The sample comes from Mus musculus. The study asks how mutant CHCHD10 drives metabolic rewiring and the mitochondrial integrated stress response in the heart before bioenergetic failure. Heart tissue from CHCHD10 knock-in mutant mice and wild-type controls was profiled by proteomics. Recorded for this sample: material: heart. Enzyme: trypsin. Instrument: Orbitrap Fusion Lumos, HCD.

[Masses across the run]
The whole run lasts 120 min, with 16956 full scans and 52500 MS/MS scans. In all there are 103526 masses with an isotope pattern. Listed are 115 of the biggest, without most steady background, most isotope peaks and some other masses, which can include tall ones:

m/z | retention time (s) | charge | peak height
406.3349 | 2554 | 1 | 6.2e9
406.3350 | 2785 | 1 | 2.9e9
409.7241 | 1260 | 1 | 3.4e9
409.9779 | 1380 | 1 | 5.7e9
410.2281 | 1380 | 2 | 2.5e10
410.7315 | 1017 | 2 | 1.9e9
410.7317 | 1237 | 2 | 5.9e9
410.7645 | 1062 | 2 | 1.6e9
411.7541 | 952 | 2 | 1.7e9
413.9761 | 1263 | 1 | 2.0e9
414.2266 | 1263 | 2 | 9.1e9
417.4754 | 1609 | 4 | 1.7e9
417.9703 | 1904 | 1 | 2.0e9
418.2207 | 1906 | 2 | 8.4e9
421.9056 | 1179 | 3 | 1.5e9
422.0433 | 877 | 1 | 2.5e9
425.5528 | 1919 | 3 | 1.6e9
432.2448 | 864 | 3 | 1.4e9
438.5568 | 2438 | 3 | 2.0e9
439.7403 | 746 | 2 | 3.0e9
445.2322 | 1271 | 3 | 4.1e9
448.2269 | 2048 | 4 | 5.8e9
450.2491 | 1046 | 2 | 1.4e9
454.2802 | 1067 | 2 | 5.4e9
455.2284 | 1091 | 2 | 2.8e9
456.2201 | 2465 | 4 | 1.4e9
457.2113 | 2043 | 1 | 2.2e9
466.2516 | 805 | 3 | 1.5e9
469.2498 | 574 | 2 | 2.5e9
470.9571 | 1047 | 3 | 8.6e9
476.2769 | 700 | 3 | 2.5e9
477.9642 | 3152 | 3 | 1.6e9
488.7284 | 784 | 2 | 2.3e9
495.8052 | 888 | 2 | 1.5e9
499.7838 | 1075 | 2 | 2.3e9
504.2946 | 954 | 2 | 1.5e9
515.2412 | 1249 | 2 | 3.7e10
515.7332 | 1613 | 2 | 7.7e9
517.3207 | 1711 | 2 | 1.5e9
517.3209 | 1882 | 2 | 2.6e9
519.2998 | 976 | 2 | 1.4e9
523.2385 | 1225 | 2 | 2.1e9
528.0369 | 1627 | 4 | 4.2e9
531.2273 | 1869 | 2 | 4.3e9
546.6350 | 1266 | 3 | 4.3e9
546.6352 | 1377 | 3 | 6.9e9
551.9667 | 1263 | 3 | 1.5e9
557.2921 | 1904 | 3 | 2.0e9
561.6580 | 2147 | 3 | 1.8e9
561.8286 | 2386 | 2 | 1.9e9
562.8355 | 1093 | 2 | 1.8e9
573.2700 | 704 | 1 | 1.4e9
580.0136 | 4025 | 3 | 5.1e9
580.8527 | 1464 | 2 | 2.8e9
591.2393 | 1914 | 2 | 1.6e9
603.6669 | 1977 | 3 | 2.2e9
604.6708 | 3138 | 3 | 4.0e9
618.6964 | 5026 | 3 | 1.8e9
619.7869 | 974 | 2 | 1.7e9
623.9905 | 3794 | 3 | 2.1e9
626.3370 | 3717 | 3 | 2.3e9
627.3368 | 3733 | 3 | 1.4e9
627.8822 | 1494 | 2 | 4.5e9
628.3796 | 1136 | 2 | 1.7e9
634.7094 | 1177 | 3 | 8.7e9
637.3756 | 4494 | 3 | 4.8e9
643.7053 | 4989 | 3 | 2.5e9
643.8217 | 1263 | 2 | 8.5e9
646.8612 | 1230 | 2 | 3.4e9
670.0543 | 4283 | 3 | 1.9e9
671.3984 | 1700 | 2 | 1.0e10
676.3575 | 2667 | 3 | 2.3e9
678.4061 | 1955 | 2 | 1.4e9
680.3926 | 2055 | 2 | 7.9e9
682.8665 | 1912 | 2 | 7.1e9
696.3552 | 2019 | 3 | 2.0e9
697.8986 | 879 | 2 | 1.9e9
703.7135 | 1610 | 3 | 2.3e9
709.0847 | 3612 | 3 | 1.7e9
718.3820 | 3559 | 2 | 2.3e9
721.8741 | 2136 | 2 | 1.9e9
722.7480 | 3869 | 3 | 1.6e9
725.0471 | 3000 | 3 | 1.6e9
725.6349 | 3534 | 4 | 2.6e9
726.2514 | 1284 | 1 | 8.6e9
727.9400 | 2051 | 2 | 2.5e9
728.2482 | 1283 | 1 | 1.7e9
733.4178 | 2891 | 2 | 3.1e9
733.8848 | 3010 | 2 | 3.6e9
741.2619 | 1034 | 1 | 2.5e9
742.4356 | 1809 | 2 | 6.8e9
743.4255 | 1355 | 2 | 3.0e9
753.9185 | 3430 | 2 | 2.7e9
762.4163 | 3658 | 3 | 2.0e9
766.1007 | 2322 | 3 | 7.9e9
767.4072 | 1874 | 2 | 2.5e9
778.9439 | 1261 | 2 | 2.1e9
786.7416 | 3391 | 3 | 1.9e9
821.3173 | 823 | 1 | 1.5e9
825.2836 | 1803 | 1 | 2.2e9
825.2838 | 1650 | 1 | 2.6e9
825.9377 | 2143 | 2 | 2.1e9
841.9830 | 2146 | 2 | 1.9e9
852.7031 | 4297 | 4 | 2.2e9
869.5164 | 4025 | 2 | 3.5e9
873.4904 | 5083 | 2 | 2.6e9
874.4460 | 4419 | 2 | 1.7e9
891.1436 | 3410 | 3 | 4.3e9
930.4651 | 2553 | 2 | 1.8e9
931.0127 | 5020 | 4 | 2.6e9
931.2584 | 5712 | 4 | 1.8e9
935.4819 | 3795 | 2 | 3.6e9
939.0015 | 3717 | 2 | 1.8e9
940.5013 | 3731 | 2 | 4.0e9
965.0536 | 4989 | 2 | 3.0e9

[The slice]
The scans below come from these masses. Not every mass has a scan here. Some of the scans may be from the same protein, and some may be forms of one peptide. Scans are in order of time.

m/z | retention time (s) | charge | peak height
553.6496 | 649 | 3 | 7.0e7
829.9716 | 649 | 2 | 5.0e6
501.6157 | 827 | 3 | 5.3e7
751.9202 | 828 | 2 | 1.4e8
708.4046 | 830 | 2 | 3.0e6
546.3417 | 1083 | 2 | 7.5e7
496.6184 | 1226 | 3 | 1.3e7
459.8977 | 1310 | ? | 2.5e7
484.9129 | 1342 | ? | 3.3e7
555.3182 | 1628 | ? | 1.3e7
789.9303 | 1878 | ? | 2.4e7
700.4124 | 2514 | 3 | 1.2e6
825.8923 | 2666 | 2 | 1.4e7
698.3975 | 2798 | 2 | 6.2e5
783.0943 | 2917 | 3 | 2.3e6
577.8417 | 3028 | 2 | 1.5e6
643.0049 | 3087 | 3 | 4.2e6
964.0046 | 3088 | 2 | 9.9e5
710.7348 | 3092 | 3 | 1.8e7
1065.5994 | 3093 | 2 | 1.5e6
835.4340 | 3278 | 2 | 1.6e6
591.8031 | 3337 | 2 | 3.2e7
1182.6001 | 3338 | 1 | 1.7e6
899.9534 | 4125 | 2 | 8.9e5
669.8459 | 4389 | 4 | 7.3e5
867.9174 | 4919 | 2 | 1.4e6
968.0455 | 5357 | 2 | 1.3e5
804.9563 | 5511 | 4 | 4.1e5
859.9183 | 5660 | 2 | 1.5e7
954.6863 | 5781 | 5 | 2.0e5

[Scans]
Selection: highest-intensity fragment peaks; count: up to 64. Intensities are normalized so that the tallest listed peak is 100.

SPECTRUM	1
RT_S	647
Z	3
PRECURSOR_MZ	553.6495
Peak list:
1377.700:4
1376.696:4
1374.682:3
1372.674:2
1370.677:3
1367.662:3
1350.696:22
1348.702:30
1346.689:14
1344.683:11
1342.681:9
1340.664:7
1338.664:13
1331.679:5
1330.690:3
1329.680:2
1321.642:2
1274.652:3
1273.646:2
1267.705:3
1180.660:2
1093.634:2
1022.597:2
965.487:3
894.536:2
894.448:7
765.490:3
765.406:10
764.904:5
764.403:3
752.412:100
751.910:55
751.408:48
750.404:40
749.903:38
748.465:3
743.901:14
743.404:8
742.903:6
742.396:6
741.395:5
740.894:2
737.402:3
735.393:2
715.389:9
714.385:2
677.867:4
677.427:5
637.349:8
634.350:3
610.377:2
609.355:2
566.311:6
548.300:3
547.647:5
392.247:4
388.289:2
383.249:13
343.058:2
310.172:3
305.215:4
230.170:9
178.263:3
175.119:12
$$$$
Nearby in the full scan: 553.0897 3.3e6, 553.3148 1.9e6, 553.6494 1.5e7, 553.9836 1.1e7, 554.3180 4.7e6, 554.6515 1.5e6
Peak identities: 175.119 [y1 +R], 765.490 [y4 +ASK[TMTpro]], 383.249 [y4 2+], 894.536 [y5 +E], 1022.597 [y6 +Q], 1093.634 [y7 +A], 1180.660 [y8 +S], 1267.705 [y9 +S], 634.350 [y9 2+], 392.247 [b1 +[TMTpro]-S], 566.311 [b3 +SS], 637.349 [b4 +A], 765.406 [b5 +Q], 894.448 [b6 +E], 965.487 [b7 +A], 677.427 [y3-NH3], 748.465 [y4-NH3], 548.300 [b3-H2O], 609.355 [a4], 547.647 [p-H2O 3+], 305.215 [intact tag]
Interpretation: [TMTpro]-SSSAQEASK[TMTpro]R, confident

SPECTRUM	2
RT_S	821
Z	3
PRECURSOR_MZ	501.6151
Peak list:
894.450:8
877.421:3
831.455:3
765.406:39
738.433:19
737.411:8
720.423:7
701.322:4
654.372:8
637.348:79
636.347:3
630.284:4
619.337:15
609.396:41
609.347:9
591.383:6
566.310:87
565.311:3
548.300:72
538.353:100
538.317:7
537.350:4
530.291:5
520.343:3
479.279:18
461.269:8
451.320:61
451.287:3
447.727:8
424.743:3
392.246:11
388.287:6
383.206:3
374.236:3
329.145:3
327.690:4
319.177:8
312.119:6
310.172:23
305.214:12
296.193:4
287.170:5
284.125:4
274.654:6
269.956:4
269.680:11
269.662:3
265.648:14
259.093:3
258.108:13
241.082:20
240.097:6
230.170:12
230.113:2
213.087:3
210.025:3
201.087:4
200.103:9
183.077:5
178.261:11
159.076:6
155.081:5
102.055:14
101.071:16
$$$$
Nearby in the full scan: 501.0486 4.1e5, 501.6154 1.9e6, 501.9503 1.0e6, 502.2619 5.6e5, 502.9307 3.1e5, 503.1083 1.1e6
Relative to scan 1, the neutral mass is about 156.10 Da lighter. Shared peaks include scan 1's b1, b3, b4, b5 and b6. Shifted by that mass: scan 1's y5 to 738.433 (y4 here).
Peak identities: 451.320 [y1 +K[TMTpro]], 538.353 [y2 +S], 269.680 [y2 2+], 738.433 [y4 +EA], 392.246 [b1 +[TMTpro]-S], 479.279 [b2 +S], 566.310 [b3 +S], 637.348 [b4 +A], 765.406 [b5 +Q], 894.450 [b6 +E], 520.343 [y2-H2O], 591.383 [y3-H2O], 296.193 [y3-H2O 2+], 720.423 [y4-H2O], 424.743 [y5-H2O 2+], 461.269 [b2-H2O], 548.300 [b3-H2O], 619.337 [b4-H2O], 877.421 [b6-NH3], 451.287 [a2], 538.317 [a3], 737.411 [a5], 159.076 [internal-SA], 183.077 [internal-EA-H2O], 200.103 [internal-AQ], 201.087 [internal-EA], 230.113 [internal-QE-CO], 240.097 [internal-QE-H2O], 258.108 [internal-QE], 329.145 [internal-AQE], 101.071 [Q immonium], 102.055 [E immonium], 305.214 [intact tag]
Interpretation: [TMTpro]-SSSAQEASK[TMTpro], confident

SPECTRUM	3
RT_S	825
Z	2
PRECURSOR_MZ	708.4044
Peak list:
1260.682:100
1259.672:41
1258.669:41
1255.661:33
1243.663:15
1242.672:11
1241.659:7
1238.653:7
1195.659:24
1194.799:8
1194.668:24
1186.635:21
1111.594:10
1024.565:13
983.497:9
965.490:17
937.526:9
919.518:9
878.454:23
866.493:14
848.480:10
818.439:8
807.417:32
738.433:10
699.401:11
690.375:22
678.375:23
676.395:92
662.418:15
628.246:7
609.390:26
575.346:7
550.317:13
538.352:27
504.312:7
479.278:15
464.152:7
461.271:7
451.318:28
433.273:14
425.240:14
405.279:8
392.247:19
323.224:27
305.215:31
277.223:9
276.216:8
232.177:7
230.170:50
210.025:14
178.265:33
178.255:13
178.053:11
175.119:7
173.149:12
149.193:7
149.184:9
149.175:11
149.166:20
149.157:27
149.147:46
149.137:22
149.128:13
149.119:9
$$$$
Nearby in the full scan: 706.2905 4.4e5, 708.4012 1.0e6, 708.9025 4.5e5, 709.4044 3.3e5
Against scan 2, the neutral mass is about 87.03 Da lighter. The peaks in common include that scan's b1, b2, y1, y2 and y4. Moved by the same mass: scan 2's b4 to 550.317 (b3 here), b5 to 678.375 (b4 here), b6 to 807.417 (b5 here).
Peak identities: 451.318 [y1 +K[TMTpro]], 538.352 [y2 +S], 609.390 [y3 +A], 738.433 [y4 +E], 866.493 [y5 +Q], 937.526 [y6 +A], 1024.565 [y7 +S], 392.247 [b1 +[TMTpro]-S], 479.278 [b2 +S], 550.317 [b3 +A], 678.375 [b4 +Q], 807.417 [b5 +E], 878.454 [b6 +A], 965.490 [b7 +S], 848.480 [y5-H2O], 425.240 [y5-NH3 2+], 919.518 [y6-H2O], 461.271 [b2-H2O], 699.401 [p-H2O 2+], 305.215 [intact tag]
Interpretation: [TMTpro]-SSAQEASK[TMTpro], confident

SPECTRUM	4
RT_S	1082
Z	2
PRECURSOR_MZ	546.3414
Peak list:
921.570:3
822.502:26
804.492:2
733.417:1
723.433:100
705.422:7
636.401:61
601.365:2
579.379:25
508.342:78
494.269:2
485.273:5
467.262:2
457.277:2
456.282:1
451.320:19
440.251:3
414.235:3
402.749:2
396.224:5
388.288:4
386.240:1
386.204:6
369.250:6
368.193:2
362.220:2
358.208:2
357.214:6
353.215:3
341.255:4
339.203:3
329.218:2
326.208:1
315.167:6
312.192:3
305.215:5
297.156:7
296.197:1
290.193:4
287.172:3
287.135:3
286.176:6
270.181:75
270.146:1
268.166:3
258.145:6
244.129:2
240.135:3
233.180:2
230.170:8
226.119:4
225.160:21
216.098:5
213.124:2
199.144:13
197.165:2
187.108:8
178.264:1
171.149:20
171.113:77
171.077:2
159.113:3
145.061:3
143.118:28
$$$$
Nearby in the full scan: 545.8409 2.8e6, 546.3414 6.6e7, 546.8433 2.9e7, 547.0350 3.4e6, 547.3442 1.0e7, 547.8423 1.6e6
Peak identities: 451.320 [y1 +K[TMTpro]], 508.342 [y2 +G], 579.379 [y3 +A], 636.401 [y4 +G], 723.433 [y5 +S], 362.220 [y5 2+], 822.502 [y6 +V], 921.570 [y7 +V], 171.113 [b2 +AV], 270.181 [b3 +V], 369.250 [b4 +V], 456.282 [b5 +S], 705.422 [y5-H2O], 353.215 [y5-H2O 2+], 804.492 [y6-H2O], 402.749 [y6-H2O 2+], 143.118 [a2], 341.255 [a4], 145.061 [internal-SG], 159.113 [internal-VS-CO], 171.149 [internal-VV-CO], 187.108 [internal-VS], 199.144 [internal-VV], 216.098 [internal-SGA], 226.119 [internal-VSG-H2O], 244.129 [internal-VSG], 268.166 [internal-VVS-H2O], 286.176 [internal-VVS], 315.167 [internal-VSGA], 305.215 [intact tag]
Interpretation: AVVVSGAGK[TMTpro], confident

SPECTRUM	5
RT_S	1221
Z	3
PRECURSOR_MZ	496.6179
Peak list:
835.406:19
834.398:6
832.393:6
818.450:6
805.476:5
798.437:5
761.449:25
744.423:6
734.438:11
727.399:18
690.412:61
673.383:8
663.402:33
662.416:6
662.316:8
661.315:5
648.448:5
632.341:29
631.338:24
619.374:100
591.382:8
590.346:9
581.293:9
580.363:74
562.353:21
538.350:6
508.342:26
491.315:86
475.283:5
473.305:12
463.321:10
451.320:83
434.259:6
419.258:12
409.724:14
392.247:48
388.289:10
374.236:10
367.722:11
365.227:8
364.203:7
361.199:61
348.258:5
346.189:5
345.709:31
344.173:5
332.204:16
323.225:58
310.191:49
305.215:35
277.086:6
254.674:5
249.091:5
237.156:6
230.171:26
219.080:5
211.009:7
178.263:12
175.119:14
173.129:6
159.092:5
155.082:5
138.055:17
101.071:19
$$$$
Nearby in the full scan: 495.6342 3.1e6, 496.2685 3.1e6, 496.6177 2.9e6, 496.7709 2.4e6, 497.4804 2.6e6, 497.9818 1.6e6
Peak identities: 451.320 [y1 +K[TMTpro]], 580.363 [y2 +E], 727.399 [y3 +M[Oxidation]], 364.203 [y3 2+], 798.437 [y4 +A], 392.247 [b1 +[TMTpro]-S], 491.315 [b2 +V], 619.374 [b3 +Q], 690.412 [b4 +A], 761.449 [b5 +A], 562.353 [y2-H2O], 663.402 [y3-CH4SO], 332.204 [y3-CH4SO 2+], 734.438 [y4-CH4SO], 805.476 [y5-CH4SO], 473.305 [b2-H2O], 673.383 [b4-NH3], 744.423 [b5-NH3], 463.321 [a2], 591.382 [a3], 662.416 [a4], 475.283 [p-CH4SO 3+], 219.080 [internal-AM[Oxidation]], 249.091 [internal-M[Oxidation]E-CO], 277.086 [internal-M[Oxidation]E], 101.071 [Q immonium], 305.215 [intact tag]
Interpretation: [TMTpro]-SVQAAM[Oxidation]EK[TMTpro], confident

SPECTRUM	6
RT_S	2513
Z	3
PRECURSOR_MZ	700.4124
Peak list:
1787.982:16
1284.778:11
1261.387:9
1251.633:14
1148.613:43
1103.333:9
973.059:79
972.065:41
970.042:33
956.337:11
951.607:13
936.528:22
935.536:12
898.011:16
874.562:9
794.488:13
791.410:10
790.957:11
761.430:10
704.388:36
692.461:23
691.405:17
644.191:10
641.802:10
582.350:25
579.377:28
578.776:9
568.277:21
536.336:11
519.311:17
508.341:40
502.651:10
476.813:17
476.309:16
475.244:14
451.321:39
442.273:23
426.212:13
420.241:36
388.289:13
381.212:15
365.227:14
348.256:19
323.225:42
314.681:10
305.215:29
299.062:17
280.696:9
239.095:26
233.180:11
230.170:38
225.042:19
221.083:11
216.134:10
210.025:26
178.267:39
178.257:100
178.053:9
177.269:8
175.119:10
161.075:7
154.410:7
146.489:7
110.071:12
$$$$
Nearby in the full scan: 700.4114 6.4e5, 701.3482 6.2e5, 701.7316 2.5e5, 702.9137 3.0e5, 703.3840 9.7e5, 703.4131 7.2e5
Peak identities: 451.321 [y1 +K[TMTpro]], 508.341 [y2 +G], 579.377 [y3 +A], 692.461 [y4 +L], 936.528 [y6 +ED], 1148.613 [y8 +PD], 790.957 [y9 2+ +K[TMTpro]], 420.241 [b1 +[TMTpro]-D], 519.311 [b2 +V], 951.607 [b3 +K[TMTpro]], 476.309 [b3 2+], 582.350 [b5 2+ +PD], 704.388 [b7 2+ +ED], 305.215 [intact tag], 476.813 [b3 2+ isotope]
Interpretation: [TMTpro]-DVK[TMTpro]PDEDLAGK[TMTpro], confident

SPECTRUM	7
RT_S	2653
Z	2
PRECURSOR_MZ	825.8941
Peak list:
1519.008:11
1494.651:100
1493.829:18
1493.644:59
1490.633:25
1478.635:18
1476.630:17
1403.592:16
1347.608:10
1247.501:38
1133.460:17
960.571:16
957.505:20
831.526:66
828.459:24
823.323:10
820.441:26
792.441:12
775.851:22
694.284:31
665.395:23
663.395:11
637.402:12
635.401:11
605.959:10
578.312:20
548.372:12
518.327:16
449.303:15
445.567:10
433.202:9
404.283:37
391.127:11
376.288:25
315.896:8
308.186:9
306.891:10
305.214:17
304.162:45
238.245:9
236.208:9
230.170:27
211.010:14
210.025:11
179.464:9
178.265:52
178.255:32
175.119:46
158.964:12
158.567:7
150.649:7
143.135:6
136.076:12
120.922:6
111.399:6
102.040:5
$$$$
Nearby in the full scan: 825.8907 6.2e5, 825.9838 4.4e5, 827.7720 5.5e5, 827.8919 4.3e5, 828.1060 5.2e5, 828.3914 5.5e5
Peak identities: 175.119 [y1 +R], 304.162 [y2 +E], 433.202 [y3 +E], 694.284 [y5 +TC[Carbamidomethyl]], 823.323 [y6 +E], 1133.460 [y8 +FY], 1247.501 [y9 +N], 404.283 [b1 +[TMTpro]-V], 518.327 [b2 +N], 665.395 [b3 +F], 828.459 [b4 +Y], 957.505 [b5 +E], 376.288 [a1], 637.402 [a3], 391.127 [internal-ETC[Carbamidomethyl]], 136.076 [Y immonium], 305.214 [intact tag]
Interpretation: [TMTpro]-VNFYETC[Carbamidomethyl]EER, confident

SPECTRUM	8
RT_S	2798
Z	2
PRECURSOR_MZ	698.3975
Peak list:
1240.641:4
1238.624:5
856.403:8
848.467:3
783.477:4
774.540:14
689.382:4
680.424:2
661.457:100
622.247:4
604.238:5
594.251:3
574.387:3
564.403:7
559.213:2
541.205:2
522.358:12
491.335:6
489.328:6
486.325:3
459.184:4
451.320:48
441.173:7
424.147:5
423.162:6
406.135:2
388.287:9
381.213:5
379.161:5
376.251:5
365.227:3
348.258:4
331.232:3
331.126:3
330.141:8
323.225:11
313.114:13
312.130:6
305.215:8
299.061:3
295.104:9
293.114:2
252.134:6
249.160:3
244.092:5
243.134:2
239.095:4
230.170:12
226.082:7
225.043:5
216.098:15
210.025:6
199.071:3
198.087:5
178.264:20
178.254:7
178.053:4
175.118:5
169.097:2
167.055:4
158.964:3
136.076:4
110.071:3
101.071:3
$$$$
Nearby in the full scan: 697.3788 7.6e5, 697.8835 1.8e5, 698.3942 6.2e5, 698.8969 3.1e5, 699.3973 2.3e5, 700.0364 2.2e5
Peak identities: 451.320 [y1 +K[TMTpro]], 564.403 [y2 +I], 661.457 [y3 +P], 774.540 [y4 +L], 244.092 [b2 +EN], 331.126 [b3 +S], 459.184 [b4 +Q], 622.247 [b5 +Y], 226.082 [b2-H2O], 313.114 [b3-H2O], 441.173 [b4-H2O], 604.238 [b5-H2O], 216.098 [a2], 594.251 [a5], 312.130 [internal-NSQ-H2O], 330.141 [internal-NSQ], 379.161 [internal-SQY], 101.071 [Q immonium], 136.076 [Y immonium], 305.215 [intact tag]
Interpretation: ENSQYLPIK[TMTpro], confident

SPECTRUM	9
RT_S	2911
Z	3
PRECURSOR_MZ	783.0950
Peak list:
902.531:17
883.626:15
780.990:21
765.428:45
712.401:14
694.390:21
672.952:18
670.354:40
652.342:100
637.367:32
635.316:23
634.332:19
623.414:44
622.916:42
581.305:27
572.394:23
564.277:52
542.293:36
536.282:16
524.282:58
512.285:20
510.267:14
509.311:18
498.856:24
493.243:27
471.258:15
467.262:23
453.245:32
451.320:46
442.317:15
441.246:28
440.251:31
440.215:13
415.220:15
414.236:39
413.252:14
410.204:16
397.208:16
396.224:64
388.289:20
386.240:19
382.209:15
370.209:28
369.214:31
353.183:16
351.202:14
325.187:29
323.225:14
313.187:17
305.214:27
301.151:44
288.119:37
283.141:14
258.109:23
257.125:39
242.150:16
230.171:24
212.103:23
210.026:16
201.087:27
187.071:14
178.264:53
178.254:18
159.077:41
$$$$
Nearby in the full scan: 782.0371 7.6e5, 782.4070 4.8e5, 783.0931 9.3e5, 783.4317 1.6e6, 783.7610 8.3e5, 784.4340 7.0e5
Peak identities: 451.320 [y1 +K[TMTpro]], 883.626 [y2 +K[TMTpro]], 442.317 [y2 2+], 498.856 [y3 2+ +I], 572.394 [y4 2+ +F], 622.916 [y5 2+ +T], 159.077 [b2 +TG], 288.119 [b3 +E], 305.214 [intact tag], 623.414 [y5 2+ isotope]
Interpretation: TGEAADENSEVTFIK[TMTpro]K[TMTpro], probable

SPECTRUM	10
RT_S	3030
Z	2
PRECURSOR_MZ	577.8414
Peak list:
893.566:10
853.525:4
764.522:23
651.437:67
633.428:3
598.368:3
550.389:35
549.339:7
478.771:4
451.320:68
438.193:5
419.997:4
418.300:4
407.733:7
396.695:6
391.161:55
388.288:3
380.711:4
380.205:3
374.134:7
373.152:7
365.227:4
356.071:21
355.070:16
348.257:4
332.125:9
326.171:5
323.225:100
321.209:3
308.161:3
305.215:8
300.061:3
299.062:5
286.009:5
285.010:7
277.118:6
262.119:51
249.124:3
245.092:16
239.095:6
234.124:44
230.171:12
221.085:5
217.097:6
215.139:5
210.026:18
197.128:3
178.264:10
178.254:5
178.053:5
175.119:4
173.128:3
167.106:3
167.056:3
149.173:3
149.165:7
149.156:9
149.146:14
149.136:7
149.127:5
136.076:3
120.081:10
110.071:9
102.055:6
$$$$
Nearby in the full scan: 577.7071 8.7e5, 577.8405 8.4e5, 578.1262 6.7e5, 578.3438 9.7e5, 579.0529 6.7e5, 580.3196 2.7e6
Peak identities: 451.320 [y1 +K[TMTpro]], 550.389 [y2 +V], 651.437 [y3 +T], 764.522 [y4 +I], 893.566 [y5 +E], 262.119 [b2 +NF], 391.161 [b3 +E], 633.428 [y3-H2O], 245.092 [b2-NH3], 373.152 [b3-H2O], 374.134 [b3-NH3], 234.124 [a2], 197.128 [internal-IT-H2O], 215.139 [internal-IT], 249.124 [internal-FE-CO], 277.118 [internal-FE], 102.055 [E immonium], 120.081 [F immonium], 305.215 [intact tag]
Interpretation: NFEITVK[TMTpro], confident

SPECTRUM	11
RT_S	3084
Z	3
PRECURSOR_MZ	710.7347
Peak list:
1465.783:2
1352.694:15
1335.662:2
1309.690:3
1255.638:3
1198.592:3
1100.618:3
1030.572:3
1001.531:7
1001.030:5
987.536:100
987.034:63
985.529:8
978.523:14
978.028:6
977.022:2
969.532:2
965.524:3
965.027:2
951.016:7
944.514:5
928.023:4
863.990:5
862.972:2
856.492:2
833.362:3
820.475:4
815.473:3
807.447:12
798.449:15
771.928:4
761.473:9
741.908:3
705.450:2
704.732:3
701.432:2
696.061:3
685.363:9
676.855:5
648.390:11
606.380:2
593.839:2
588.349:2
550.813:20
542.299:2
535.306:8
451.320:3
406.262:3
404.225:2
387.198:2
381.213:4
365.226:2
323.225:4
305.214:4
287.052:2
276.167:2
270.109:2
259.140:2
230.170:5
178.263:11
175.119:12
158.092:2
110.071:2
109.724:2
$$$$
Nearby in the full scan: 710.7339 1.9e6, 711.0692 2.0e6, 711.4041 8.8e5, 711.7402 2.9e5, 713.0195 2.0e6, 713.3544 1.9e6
Peak identities: 175.119 [y1 +R], 276.167 [y2 +T], 404.225 [y3 +Q], 588.349 [y5 +AI], 701.432 [y6 +L], 815.473 [y7 +N], 944.514 [y8 +E], 1100.618 [y9 +R], 550.813 [y9 2+], 685.363 [y12 2+ +PGD], 741.908 [y13 2+ +L], 798.449 [y14 2+ +L], 862.972 [y15 2+ +E], 406.262 [b1 +[TMTpro]-T], 535.306 [b2 +E], 648.390 [b3 +L], 761.473 [b4 +L], 1030.572 [b7 +PGD], 593.839 [b8 2+ +R], 771.928 [b11 2+ +ENL], 807.447 [b12 2+ +A], 863.990 [b13 2+ +I], 928.023 [b14 2+ +Q], 158.092 [y1-NH3], 259.140 [y2-NH3], 387.198 [y3-NH3], 542.299 [y9-NH3 2+], 1255.638 [y11-NH3], 1352.694 [y12-NH3], 676.855 [y12-NH3 2+], 1465.783 [y13-NH3], 969.532 [b15-H2O 2+], 704.732 [p-H2O 3+], 270.109 [internal-PGD], 305.214 [intact tag]
Interpretation: [TMTpro]-TELLPGDRENLAIQTR, confident

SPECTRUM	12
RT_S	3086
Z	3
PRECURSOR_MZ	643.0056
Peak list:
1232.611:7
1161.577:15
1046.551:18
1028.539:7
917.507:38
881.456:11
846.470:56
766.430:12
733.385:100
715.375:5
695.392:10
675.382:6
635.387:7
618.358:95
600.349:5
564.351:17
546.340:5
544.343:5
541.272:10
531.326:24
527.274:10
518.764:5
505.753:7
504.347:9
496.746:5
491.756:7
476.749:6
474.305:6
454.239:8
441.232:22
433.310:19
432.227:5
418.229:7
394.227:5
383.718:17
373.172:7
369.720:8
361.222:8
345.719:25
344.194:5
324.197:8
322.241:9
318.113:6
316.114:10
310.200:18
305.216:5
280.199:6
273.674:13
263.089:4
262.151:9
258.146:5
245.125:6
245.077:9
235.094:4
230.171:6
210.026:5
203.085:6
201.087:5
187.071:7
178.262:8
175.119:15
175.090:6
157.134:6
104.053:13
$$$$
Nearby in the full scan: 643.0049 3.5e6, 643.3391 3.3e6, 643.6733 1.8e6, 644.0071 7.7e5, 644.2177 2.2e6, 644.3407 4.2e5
Peak identities: 175.119 [y1 +R], 262.151 [y2 +S], 361.222 [y3 +V], 474.305 [y4 +L], 531.326 [y5 +G], 618.358 [y6 +S], 733.385 [y7 +D], 846.470 [y8 +L], 917.507 [y9 +A], 1046.551 [y10 +E], 1161.577 [y11 +D], 1232.611 [y12 +A], 433.310 [b1 +[TMTpro]-K], 564.351 [b2 +M], 695.392 [b3 +M], 766.430 [b4 +A], 383.718 [b4 2+], 881.456 [b5 +D], 441.232 [b5 2+], 505.753 [b6 2+ +E], 541.272 [b7 2+ +A], 245.125 [y2-NH3], 344.194 [y3-NH3], 600.349 [y6-H2O], 715.375 [y7-H2O], 1028.539 [y10-H2O], 546.340 [b2-H2O], 273.674 [b2-H2O 2+], 432.227 [b5-H2O 2+], 496.746 [b6-H2O 2+], 175.090 [internal-MA-CO], 187.071 [internal-AD], 201.087 [internal-EA], 203.085 [internal-MA], 235.094 [internal-MM-CO], 245.077 [internal-DE], 258.146 [internal-SGL], 263.089 [internal-MM], 316.114 [internal-ADE], 318.113 [internal-MAD], 373.172 [internal-LDSG], 104.053 [M immonium], 305.216 [intact tag]
Interpretation: [TMTpro]-KMMADEALDSGLVSR, probable

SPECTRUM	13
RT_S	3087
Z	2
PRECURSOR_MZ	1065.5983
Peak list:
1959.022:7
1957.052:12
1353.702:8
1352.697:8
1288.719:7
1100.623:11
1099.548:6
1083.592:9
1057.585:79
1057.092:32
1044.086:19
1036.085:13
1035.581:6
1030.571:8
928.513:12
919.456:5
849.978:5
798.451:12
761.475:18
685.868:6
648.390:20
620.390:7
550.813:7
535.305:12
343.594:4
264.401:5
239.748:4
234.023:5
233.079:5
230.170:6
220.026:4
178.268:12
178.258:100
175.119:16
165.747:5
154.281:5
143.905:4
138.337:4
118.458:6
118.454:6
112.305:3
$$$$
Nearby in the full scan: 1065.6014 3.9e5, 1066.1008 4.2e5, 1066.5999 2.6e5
The same neutral mass as scan 11, at another charge and at about the same time. The peaks in common include scan 11's b2, b3, b4, b7, y1, y9, y9 2+ and y14 2+.
Peak identities: 175.119 [y1 +R], 1100.623 [y9], 550.813 [y9 2+], 798.451 [y14 2+], 535.305 [b2 +[TMTpro]-TE], 648.390 [b3 +L], 761.475 [b4 +L], 1030.571 [b7 +PGD], 1083.592 [y9-NH3], 1352.697 [y12-NH3], 620.390 [a3], 1057.092 [p-NH3 2+], 1057.585 [p-NH3 2+ isotope], 1353.702 [y12-NH3 isotope]
Interpretation: [TMTpro]-TELLPGDRENLAIQTR, probable

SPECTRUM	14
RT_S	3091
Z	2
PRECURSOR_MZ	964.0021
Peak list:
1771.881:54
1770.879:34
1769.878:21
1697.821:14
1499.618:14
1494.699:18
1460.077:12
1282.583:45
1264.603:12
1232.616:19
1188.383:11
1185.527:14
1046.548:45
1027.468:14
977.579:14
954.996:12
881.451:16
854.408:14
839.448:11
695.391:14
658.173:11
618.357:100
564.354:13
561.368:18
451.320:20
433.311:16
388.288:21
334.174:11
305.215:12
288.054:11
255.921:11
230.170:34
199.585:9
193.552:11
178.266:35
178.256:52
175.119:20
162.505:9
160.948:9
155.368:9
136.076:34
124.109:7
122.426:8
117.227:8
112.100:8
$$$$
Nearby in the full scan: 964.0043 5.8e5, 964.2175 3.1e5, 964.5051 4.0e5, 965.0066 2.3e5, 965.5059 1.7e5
Same neutral mass as scan 12, in a different charge state and at about the same time. A modification may sit on another residue here, which would move the fragments between the two sites. Shared peaks include that scan's b2, b3, b5, y1, y6, y10 and y12.
Peak identities: 175.119 [y1 +R], 618.357 [y6], 1046.548 [y10], 1232.616 [y12 +AD], 1494.699 [y14 +MM], 564.354 [b2 +K[TMTpro]M], 695.391 [b3 +M], 881.451 [b5 +AD], 954.996 [p-H2O 2+], 305.215 [intact tag]
Interpretation: K[TMTpro]MMADEALDSGLVSR, likely; alternatively [TMTpro]-KMMADEALDSGLVSR, unlikely
Localization is not certain.

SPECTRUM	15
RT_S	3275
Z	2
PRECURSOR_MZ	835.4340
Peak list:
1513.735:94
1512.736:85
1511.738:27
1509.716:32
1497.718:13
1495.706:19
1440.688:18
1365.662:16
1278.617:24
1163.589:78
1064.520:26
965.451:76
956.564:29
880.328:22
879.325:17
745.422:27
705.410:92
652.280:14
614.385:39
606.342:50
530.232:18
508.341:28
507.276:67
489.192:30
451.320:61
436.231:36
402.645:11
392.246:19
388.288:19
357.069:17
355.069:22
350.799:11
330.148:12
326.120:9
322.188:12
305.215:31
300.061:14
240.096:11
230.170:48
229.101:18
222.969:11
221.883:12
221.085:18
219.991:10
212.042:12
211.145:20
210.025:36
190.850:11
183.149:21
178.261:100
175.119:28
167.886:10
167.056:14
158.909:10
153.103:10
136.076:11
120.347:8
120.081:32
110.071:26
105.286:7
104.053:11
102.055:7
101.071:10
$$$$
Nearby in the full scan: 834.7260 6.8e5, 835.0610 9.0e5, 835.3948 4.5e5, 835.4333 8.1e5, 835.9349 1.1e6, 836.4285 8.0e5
Peak identities: 175.119 [y1 +R], 322.188 [y2 +F], 436.231 [y3 +N], 965.451 [y8], 1064.520 [y9 +V], 1163.589 [y10 +V], 1278.617 [y11 +D], 392.246 [b1 +[TMTpro]-S], 507.276 [b2 +D], 606.342 [b3 +V], 705.410 [b4 +V], 330.148 [internal-PMT], 530.232 [internal-PMTAE], 102.055 [E immonium], 104.053 [M immonium], 120.081 [F immonium], 305.215 [intact tag]
Interpretation: [TMTpro]-SDVVPMTAENFR, confident

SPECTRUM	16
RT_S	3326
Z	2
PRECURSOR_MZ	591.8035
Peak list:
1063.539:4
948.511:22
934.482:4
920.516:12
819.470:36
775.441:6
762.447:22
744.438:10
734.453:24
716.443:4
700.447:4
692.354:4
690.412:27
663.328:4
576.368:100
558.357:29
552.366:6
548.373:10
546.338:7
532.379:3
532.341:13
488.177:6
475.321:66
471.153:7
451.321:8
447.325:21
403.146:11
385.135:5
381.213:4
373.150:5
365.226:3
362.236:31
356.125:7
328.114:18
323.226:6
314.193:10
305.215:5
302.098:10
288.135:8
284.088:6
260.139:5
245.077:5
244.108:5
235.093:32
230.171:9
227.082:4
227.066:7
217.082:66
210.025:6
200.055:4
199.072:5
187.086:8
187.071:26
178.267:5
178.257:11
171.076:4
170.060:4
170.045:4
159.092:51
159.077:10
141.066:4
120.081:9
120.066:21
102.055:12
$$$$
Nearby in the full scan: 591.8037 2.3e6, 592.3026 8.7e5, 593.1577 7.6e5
Peak identities: 120.066 [y1 +T], 235.093 [y2 +D], 362.236 [b1 +[TMTpro]-G], 475.321 [b2 +I], 576.368 [b3 +T], 762.447 [b4 +W], 819.470 [b5 +G], 948.511 [b6 +E], 1063.539 [b7 +D], 102.055 [y1-H2O], 217.082 [y2-H2O], 403.146 [y4-H2O], 558.357 [b3-H2O], 744.438 [b4-H2O], 447.325 [a2], 548.373 [a3], 734.453 [a4], 920.516 [a6], 159.077 [internal-GE-CO], 187.071 [internal-GE], 227.066 [internal-ED-H2O], 244.108 [internal-WG], 245.077 [internal-ED], 260.139 [internal-TW-CO], 284.088 [internal-GED-H2O], 288.135 [internal-TW], 302.098 [internal-GED], 373.150 [internal-WGE], 488.177 [internal-WGED], 159.092 [W immonium], 305.215 [intact tag]
Interpretation: [TMTpro]-GITWGEDT, confident

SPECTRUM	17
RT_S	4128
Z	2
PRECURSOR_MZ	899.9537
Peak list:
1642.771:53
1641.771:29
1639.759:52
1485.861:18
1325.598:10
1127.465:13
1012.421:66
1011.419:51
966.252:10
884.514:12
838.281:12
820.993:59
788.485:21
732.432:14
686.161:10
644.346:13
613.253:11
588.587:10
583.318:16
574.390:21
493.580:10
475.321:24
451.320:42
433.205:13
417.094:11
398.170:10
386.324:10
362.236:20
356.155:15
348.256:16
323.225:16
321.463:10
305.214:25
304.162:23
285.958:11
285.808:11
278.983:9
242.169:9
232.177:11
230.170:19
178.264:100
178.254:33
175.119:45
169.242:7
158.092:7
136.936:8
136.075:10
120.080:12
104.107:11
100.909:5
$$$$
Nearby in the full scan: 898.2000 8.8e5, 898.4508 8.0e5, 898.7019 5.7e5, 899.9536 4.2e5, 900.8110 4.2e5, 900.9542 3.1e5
Peak identities: 175.119 [y1 +R], 304.162 [y2 +E], 433.205 [y3 +E], 1011.419 [y8], 362.236 [b1 +[TMTpro]-G], 475.321 [b2 +L], 574.390 [b3 +V], 788.485 [b5 +VD], 158.092 [y1-NH3], 120.080 [F immonium], 305.214 [intact tag]
Interpretation: [TMTpro]-GLVVDMNGFEEER, confident

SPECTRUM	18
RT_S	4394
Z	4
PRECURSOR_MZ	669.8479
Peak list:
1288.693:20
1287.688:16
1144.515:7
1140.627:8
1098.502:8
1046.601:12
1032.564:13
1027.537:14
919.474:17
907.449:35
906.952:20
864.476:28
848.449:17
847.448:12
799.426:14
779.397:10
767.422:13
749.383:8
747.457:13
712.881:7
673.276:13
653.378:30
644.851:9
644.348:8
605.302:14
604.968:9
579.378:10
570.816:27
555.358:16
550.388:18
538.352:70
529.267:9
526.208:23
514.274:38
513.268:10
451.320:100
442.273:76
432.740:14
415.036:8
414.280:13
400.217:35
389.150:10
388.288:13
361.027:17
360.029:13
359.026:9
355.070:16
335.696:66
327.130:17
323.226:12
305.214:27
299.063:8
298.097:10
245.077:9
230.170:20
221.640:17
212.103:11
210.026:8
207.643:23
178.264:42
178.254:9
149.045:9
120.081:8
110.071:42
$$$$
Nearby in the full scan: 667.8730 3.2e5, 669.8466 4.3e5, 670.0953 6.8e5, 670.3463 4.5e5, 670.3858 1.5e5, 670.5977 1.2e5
Peak identities: 451.320 [y1 +K[TMTpro]], 538.352 [y2 +S], 653.378 [y3 +D], 767.422 [y4 +N], 864.476 [y5 +P], 432.740 [y5 2+], 442.273 [b1 +[TMTpro]-H], 221.640 [b1 2+], 555.358 [b2 +L], 335.696 [b3 2+ +N[Deamidated]], 799.426 [b4 +E], 400.217 [b4 2+], 1027.537 [b6 +ID], 514.274 [b6 2+], 1140.627 [b7 +L], 570.816 [b7 2+], 1287.688 [b8 +F], 644.348 [b8 2+], 712.881 [b9 2+ +H], 906.952 [b12 2+ +C[Carbamidomethyl]ID], 604.968 [b12 3+], 847.448 [y5-NH3], 414.280 [a1], 212.103 [internal-PN], 245.077 [internal-N[Deamidated]E], 298.097 [internal-HC[Carbamidomethyl]], 327.130 [internal-DPN], 389.150 [internal-C[Carbamidomethyl]ID], 526.208 [internal-HC[Carbamidomethyl]ID], 110.071 [H immonium], 120.081 [F immonium], 305.214 [intact tag], 605.302 [b12 3+ isotope], 644.851 [b8 2+ isotope], 907.449 [b12 2+ isotope], 1288.693 [b8 isotope]
Interpretation: [TMTpro]-HLN[Deamidated]EIDLFHC[Carbamidomethyl]IDPNDSK[TMTpro], confident

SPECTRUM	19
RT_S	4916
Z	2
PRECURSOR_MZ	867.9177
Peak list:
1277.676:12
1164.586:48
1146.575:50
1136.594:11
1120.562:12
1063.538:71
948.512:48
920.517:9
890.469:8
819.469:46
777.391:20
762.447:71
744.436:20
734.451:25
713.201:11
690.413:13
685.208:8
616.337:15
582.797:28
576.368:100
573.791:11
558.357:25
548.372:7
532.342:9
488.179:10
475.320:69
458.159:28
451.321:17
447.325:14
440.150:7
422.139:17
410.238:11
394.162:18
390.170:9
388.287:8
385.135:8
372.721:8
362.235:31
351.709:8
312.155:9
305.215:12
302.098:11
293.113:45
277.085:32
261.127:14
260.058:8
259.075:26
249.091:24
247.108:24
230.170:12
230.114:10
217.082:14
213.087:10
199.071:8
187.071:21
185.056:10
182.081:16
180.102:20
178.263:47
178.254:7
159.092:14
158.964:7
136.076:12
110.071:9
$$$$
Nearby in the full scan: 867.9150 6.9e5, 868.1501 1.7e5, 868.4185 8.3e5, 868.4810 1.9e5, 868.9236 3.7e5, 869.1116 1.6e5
Relative to scan 16, this peptide measures about 552.23 Da heavier. The peaks in common include scan 16's b1, b2, b3, b4, b5, b6 and b7.
Peak identities: 182.081 [y1 +Y], 458.159 [y3 +M[Oxidation]E], 362.235 [b1 +[TMTpro]-G], 475.320 [b2 +I], 576.368 [b3 +T], 762.447 [b4 +W], 819.469 [b5 +G], 948.512 [b6 +E], 1063.538 [b7 +D], 1164.586 [b8 +T], 1277.676 [b9 +L], 293.113 [y2-H2O], 394.162 [y3-CH4SO], 440.150 [y3-H2O], 558.357 [b3-H2O], 744.436 [b4-H2O], 1146.575 [b8-H2O], 447.325 [a2], 548.372 [a3], 734.451 [a4], 920.517 [a6], 1136.594 [a8], 187.071 [internal-GE], 199.071 [internal-DT-H2O], 217.082 [internal-DT], 249.091 [internal-M[Oxidation]E-CO], 259.075 [internal-M[Oxidation]E-H2O], 261.127 [internal-LM[Oxidation]], 277.085 [internal-M[Oxidation]E], 302.098 [internal-GED], 390.170 [internal-LM[Oxidation]E], 488.179 [internal-WGED], 136.076 [Y immonium], 159.092 [W immonium], 305.215 [intact tag]
Interpretation: [TMTpro]-GITWGEDTLM[Oxidation]EY, confident

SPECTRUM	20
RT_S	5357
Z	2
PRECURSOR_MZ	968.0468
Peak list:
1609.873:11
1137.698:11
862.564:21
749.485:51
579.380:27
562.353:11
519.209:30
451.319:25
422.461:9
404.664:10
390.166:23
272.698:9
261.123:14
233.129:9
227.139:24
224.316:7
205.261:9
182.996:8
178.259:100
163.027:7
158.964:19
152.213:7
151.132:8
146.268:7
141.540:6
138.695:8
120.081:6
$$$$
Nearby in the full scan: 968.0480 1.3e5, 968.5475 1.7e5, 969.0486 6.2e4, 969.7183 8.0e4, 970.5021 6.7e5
Peak identities: 451.319 [y1 +K[TMTpro]], 579.380 [y2 +Q], 749.485 [y4 +GL], 862.564 [y5 +I], 1609.873 [y12], 227.139 [b2 +[Acetyl]-AL], 562.353 [y2-NH3], 390.166 [internal-PYE], 519.209 [internal-PYEE]
Interpretation: [Acetyl]-ALVPYEESAAIGLQK[TMTpro], probable

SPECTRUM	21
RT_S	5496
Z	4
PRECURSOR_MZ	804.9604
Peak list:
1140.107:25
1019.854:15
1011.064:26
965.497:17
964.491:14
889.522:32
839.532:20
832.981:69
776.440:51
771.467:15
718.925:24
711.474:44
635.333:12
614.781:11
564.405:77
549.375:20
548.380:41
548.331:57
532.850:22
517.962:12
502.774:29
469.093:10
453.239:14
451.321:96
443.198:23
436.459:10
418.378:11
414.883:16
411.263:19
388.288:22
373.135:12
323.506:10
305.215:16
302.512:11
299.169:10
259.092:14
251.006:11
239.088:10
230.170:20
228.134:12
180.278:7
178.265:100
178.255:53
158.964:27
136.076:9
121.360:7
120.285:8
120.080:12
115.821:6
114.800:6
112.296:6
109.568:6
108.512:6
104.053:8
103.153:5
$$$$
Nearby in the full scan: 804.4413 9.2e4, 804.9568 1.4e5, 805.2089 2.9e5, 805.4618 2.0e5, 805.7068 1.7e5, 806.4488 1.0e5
Peak identities: 451.321 [y1 +K[TMTpro]], 564.405 [y2 +L], 711.474 [y3 +F], 839.532 [y4 +Q], 548.331 [b2 +K[TMTpro]D], 453.239 [b5 2+ +PEM], 502.774 [b6 2+ +V], 718.925 [b7 2+ +K[TMTpro]], 776.440 [b8 2+ +D], 517.962 [b8 3+], 832.981 [b9 2+ +I], 889.522 [b10 2+ +I], 1011.064 [b12 2+ +NE], 1140.107 [b14 2+ +EE], 228.134 [internal-IN], 259.092 [internal-EE], 373.135 [internal-NEE], 104.053 [M immonium], 120.080 [F immonium], 305.215 [intact tag]
Interpretation: K[TMTpro]DPEMVK[TMTpro]DIINEEEVQFLK[TMTpro], possible; alternatively [TMTpro]-KDPEMVK[TMTpro]DIINEEEVQFLK[TMTpro], possible
Localization is not certain.

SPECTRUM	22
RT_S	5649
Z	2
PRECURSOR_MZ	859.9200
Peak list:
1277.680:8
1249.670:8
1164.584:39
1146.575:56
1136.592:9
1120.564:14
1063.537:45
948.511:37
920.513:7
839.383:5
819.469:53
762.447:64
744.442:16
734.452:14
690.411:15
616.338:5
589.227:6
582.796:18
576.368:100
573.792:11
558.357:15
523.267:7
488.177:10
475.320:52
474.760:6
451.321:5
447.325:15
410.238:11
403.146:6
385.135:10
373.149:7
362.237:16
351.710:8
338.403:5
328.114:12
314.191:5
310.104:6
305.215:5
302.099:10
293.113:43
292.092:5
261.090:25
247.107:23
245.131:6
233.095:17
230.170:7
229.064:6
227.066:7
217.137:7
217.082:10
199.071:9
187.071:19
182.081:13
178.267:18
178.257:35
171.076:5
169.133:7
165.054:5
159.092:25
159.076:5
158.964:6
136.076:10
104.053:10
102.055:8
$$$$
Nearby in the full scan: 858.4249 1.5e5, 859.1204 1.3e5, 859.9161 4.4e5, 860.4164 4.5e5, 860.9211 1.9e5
Against scan 19, the neutral mass is about 16.00 Da lighter. Recurring here: scan 19's b3, b4, b5, b6, b7, b8, b9 and y1.
Peak identities: 182.081 [y1 +Y], 362.237 [b1 +[TMTpro]-G], 475.320 [b2 +I], 576.368 [b3 +T], 762.447 [b4 +W], 819.469 [b5 +G], 948.511 [b6 +E], 1063.537 [b7 +D], 1164.584 [b8 +T], 1277.680 [b9 +L], 293.113 [y2-H2O], 558.357 [b3-H2O], 744.442 [b4-H2O], 1146.575 [b8-H2O], 447.325 [a2], 734.452 [a4], 920.513 [a6], 1136.592 [a8], 1249.670 [a9], 159.076 [internal-GE-CO], 187.071 [internal-GE], 199.071 [internal-DT-H2O], 217.082 [internal-DT], 217.137 [internal-LM-CO], 233.095 [internal-ME-CO], 245.131 [internal-LM], 261.090 [internal-ME], 302.099 [internal-GED], 373.149 [internal-WGE], 403.146 [internal-GEDT], 488.177 [internal-WGED], 102.055 [E immonium], 104.053 [M immonium], 136.076 [Y immonium], 159.092 [W immonium], 305.215 [intact tag]
Interpretation: [TMTpro]-GITWGEDTLMEY, confident

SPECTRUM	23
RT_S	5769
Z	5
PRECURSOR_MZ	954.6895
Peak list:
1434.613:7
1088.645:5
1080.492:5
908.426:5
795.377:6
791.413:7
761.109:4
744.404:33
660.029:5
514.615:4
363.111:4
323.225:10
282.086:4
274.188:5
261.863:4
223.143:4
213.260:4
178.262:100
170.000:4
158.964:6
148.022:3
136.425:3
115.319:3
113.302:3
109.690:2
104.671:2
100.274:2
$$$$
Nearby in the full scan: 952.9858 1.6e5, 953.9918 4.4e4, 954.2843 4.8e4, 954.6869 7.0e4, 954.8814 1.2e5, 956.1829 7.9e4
Peak identities: nothing assigned
Interpretation: not identified

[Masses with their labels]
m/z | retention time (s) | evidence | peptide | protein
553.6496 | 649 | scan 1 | [TMTpro]-SSSAQEASK[TMTpro]R | Ech1
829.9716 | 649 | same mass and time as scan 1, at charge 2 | [TMTpro]-SSSAQEASK[TMTpro]R | Ech1
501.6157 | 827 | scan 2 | [TMTpro]-SSSAQEASK[TMTpro] | Ech1
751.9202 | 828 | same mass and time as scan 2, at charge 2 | [TMTpro]-SSSAQEASK[TMTpro] | Ech1
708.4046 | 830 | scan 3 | [TMTpro]-SSAQEASK[TMTpro] | Ech1
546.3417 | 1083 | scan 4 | AVVVSGAGK[TMTpro] | Ech1
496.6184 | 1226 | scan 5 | [TMTpro]-SVQAAM[Oxidation]EK[TMTpro] | Ech1
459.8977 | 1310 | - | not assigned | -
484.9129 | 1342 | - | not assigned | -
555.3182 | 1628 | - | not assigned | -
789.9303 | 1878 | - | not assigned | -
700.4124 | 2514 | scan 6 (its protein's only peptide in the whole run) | [TMTpro]-DVK[TMTpro]PDEDLAGK[TMTpro] | Srcin1 (rests on one peptide)
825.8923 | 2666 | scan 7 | [TMTpro]-VNFYETC[Carbamidomethyl]EER | C5
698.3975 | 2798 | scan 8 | ENSQYLPIK[TMTpro] | C5
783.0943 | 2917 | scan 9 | TGEAADENSEVTFIK[TMTpro]K[TMTpro] | C5
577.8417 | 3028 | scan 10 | NFEITVK[TMTpro] | C5
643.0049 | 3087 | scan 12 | [TMTpro]-KMMADEALDSGLVSR | Ech1
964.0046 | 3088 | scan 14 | K[TMTpro]MMADEALDSGLVSR (site uncertain) | Ech1
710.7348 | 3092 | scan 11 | [TMTpro]-TELLPGDRENLAIQTR | Igfbp7
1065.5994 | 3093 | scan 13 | [TMTpro]-TELLPGDRENLAIQTR | Igfbp7
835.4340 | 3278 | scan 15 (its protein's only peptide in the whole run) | [TMTpro]-SDVVPMTAENFR | Ppie (rests on one peptide)
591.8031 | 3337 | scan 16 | [TMTpro]-GITWGEDT | Cycs
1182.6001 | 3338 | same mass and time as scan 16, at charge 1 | [TMTpro]-GITWGEDT | Cycs
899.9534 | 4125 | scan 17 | [TMTpro]-GLVVDMNGFEEER | Aars1
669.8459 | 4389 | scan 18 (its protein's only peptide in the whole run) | [TMTpro]-HLN[Deamidated]EIDLFHC[Carbamidomethyl]IDPNDSK[TMTpro] | Ptges3 (rests on one peptide)
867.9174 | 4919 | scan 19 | [TMTpro]-GITWGEDTLM[Oxidation]EY | Cycs
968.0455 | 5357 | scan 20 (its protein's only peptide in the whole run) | [Acetyl]-ALVPYEESAAIGLQK[TMTpro] | Mettl21A (rests on one peptide)
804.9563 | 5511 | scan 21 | K[TMTpro]DPEMVK[TMTpro]DIINEEEVQFLK[TMTpro] (site uncertain) | Aars1
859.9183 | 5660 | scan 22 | [TMTpro]-GITWGEDTLMEY | Cycs
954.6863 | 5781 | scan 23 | not assigned | -

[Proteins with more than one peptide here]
- Scans 1, 2, 3, 4, 5, 12 and 14: 6 peptides of Delta(3,5)-Delta(2,4)-dienoyl-CoA isomerase, mitochondrial (Ech1, O35459). These scans cover residues 35-44, 103-111, 230-244 and 309-316 of its 327 residues.
- Scans 7, 8, 9 and 10: 4 peptides of Complement C5 (C5, P06684). These scans cover residues 245-251, 709-718, 1124-1132 and 1591-1606 of its 1680 residues.
- Scans 16, 19 and 22: 2 peptides of Cytochrome c, somatic (Cycs, P62897). These scans cover residues 57-68 of its 105 residues.
- Scans 17 and 21: 2 peptides of Alanine--tRNA ligase, cytoplasmic (Aars1, Q8BGQ7). These scans cover residues 366-384 and 433-445 of its 968 residues.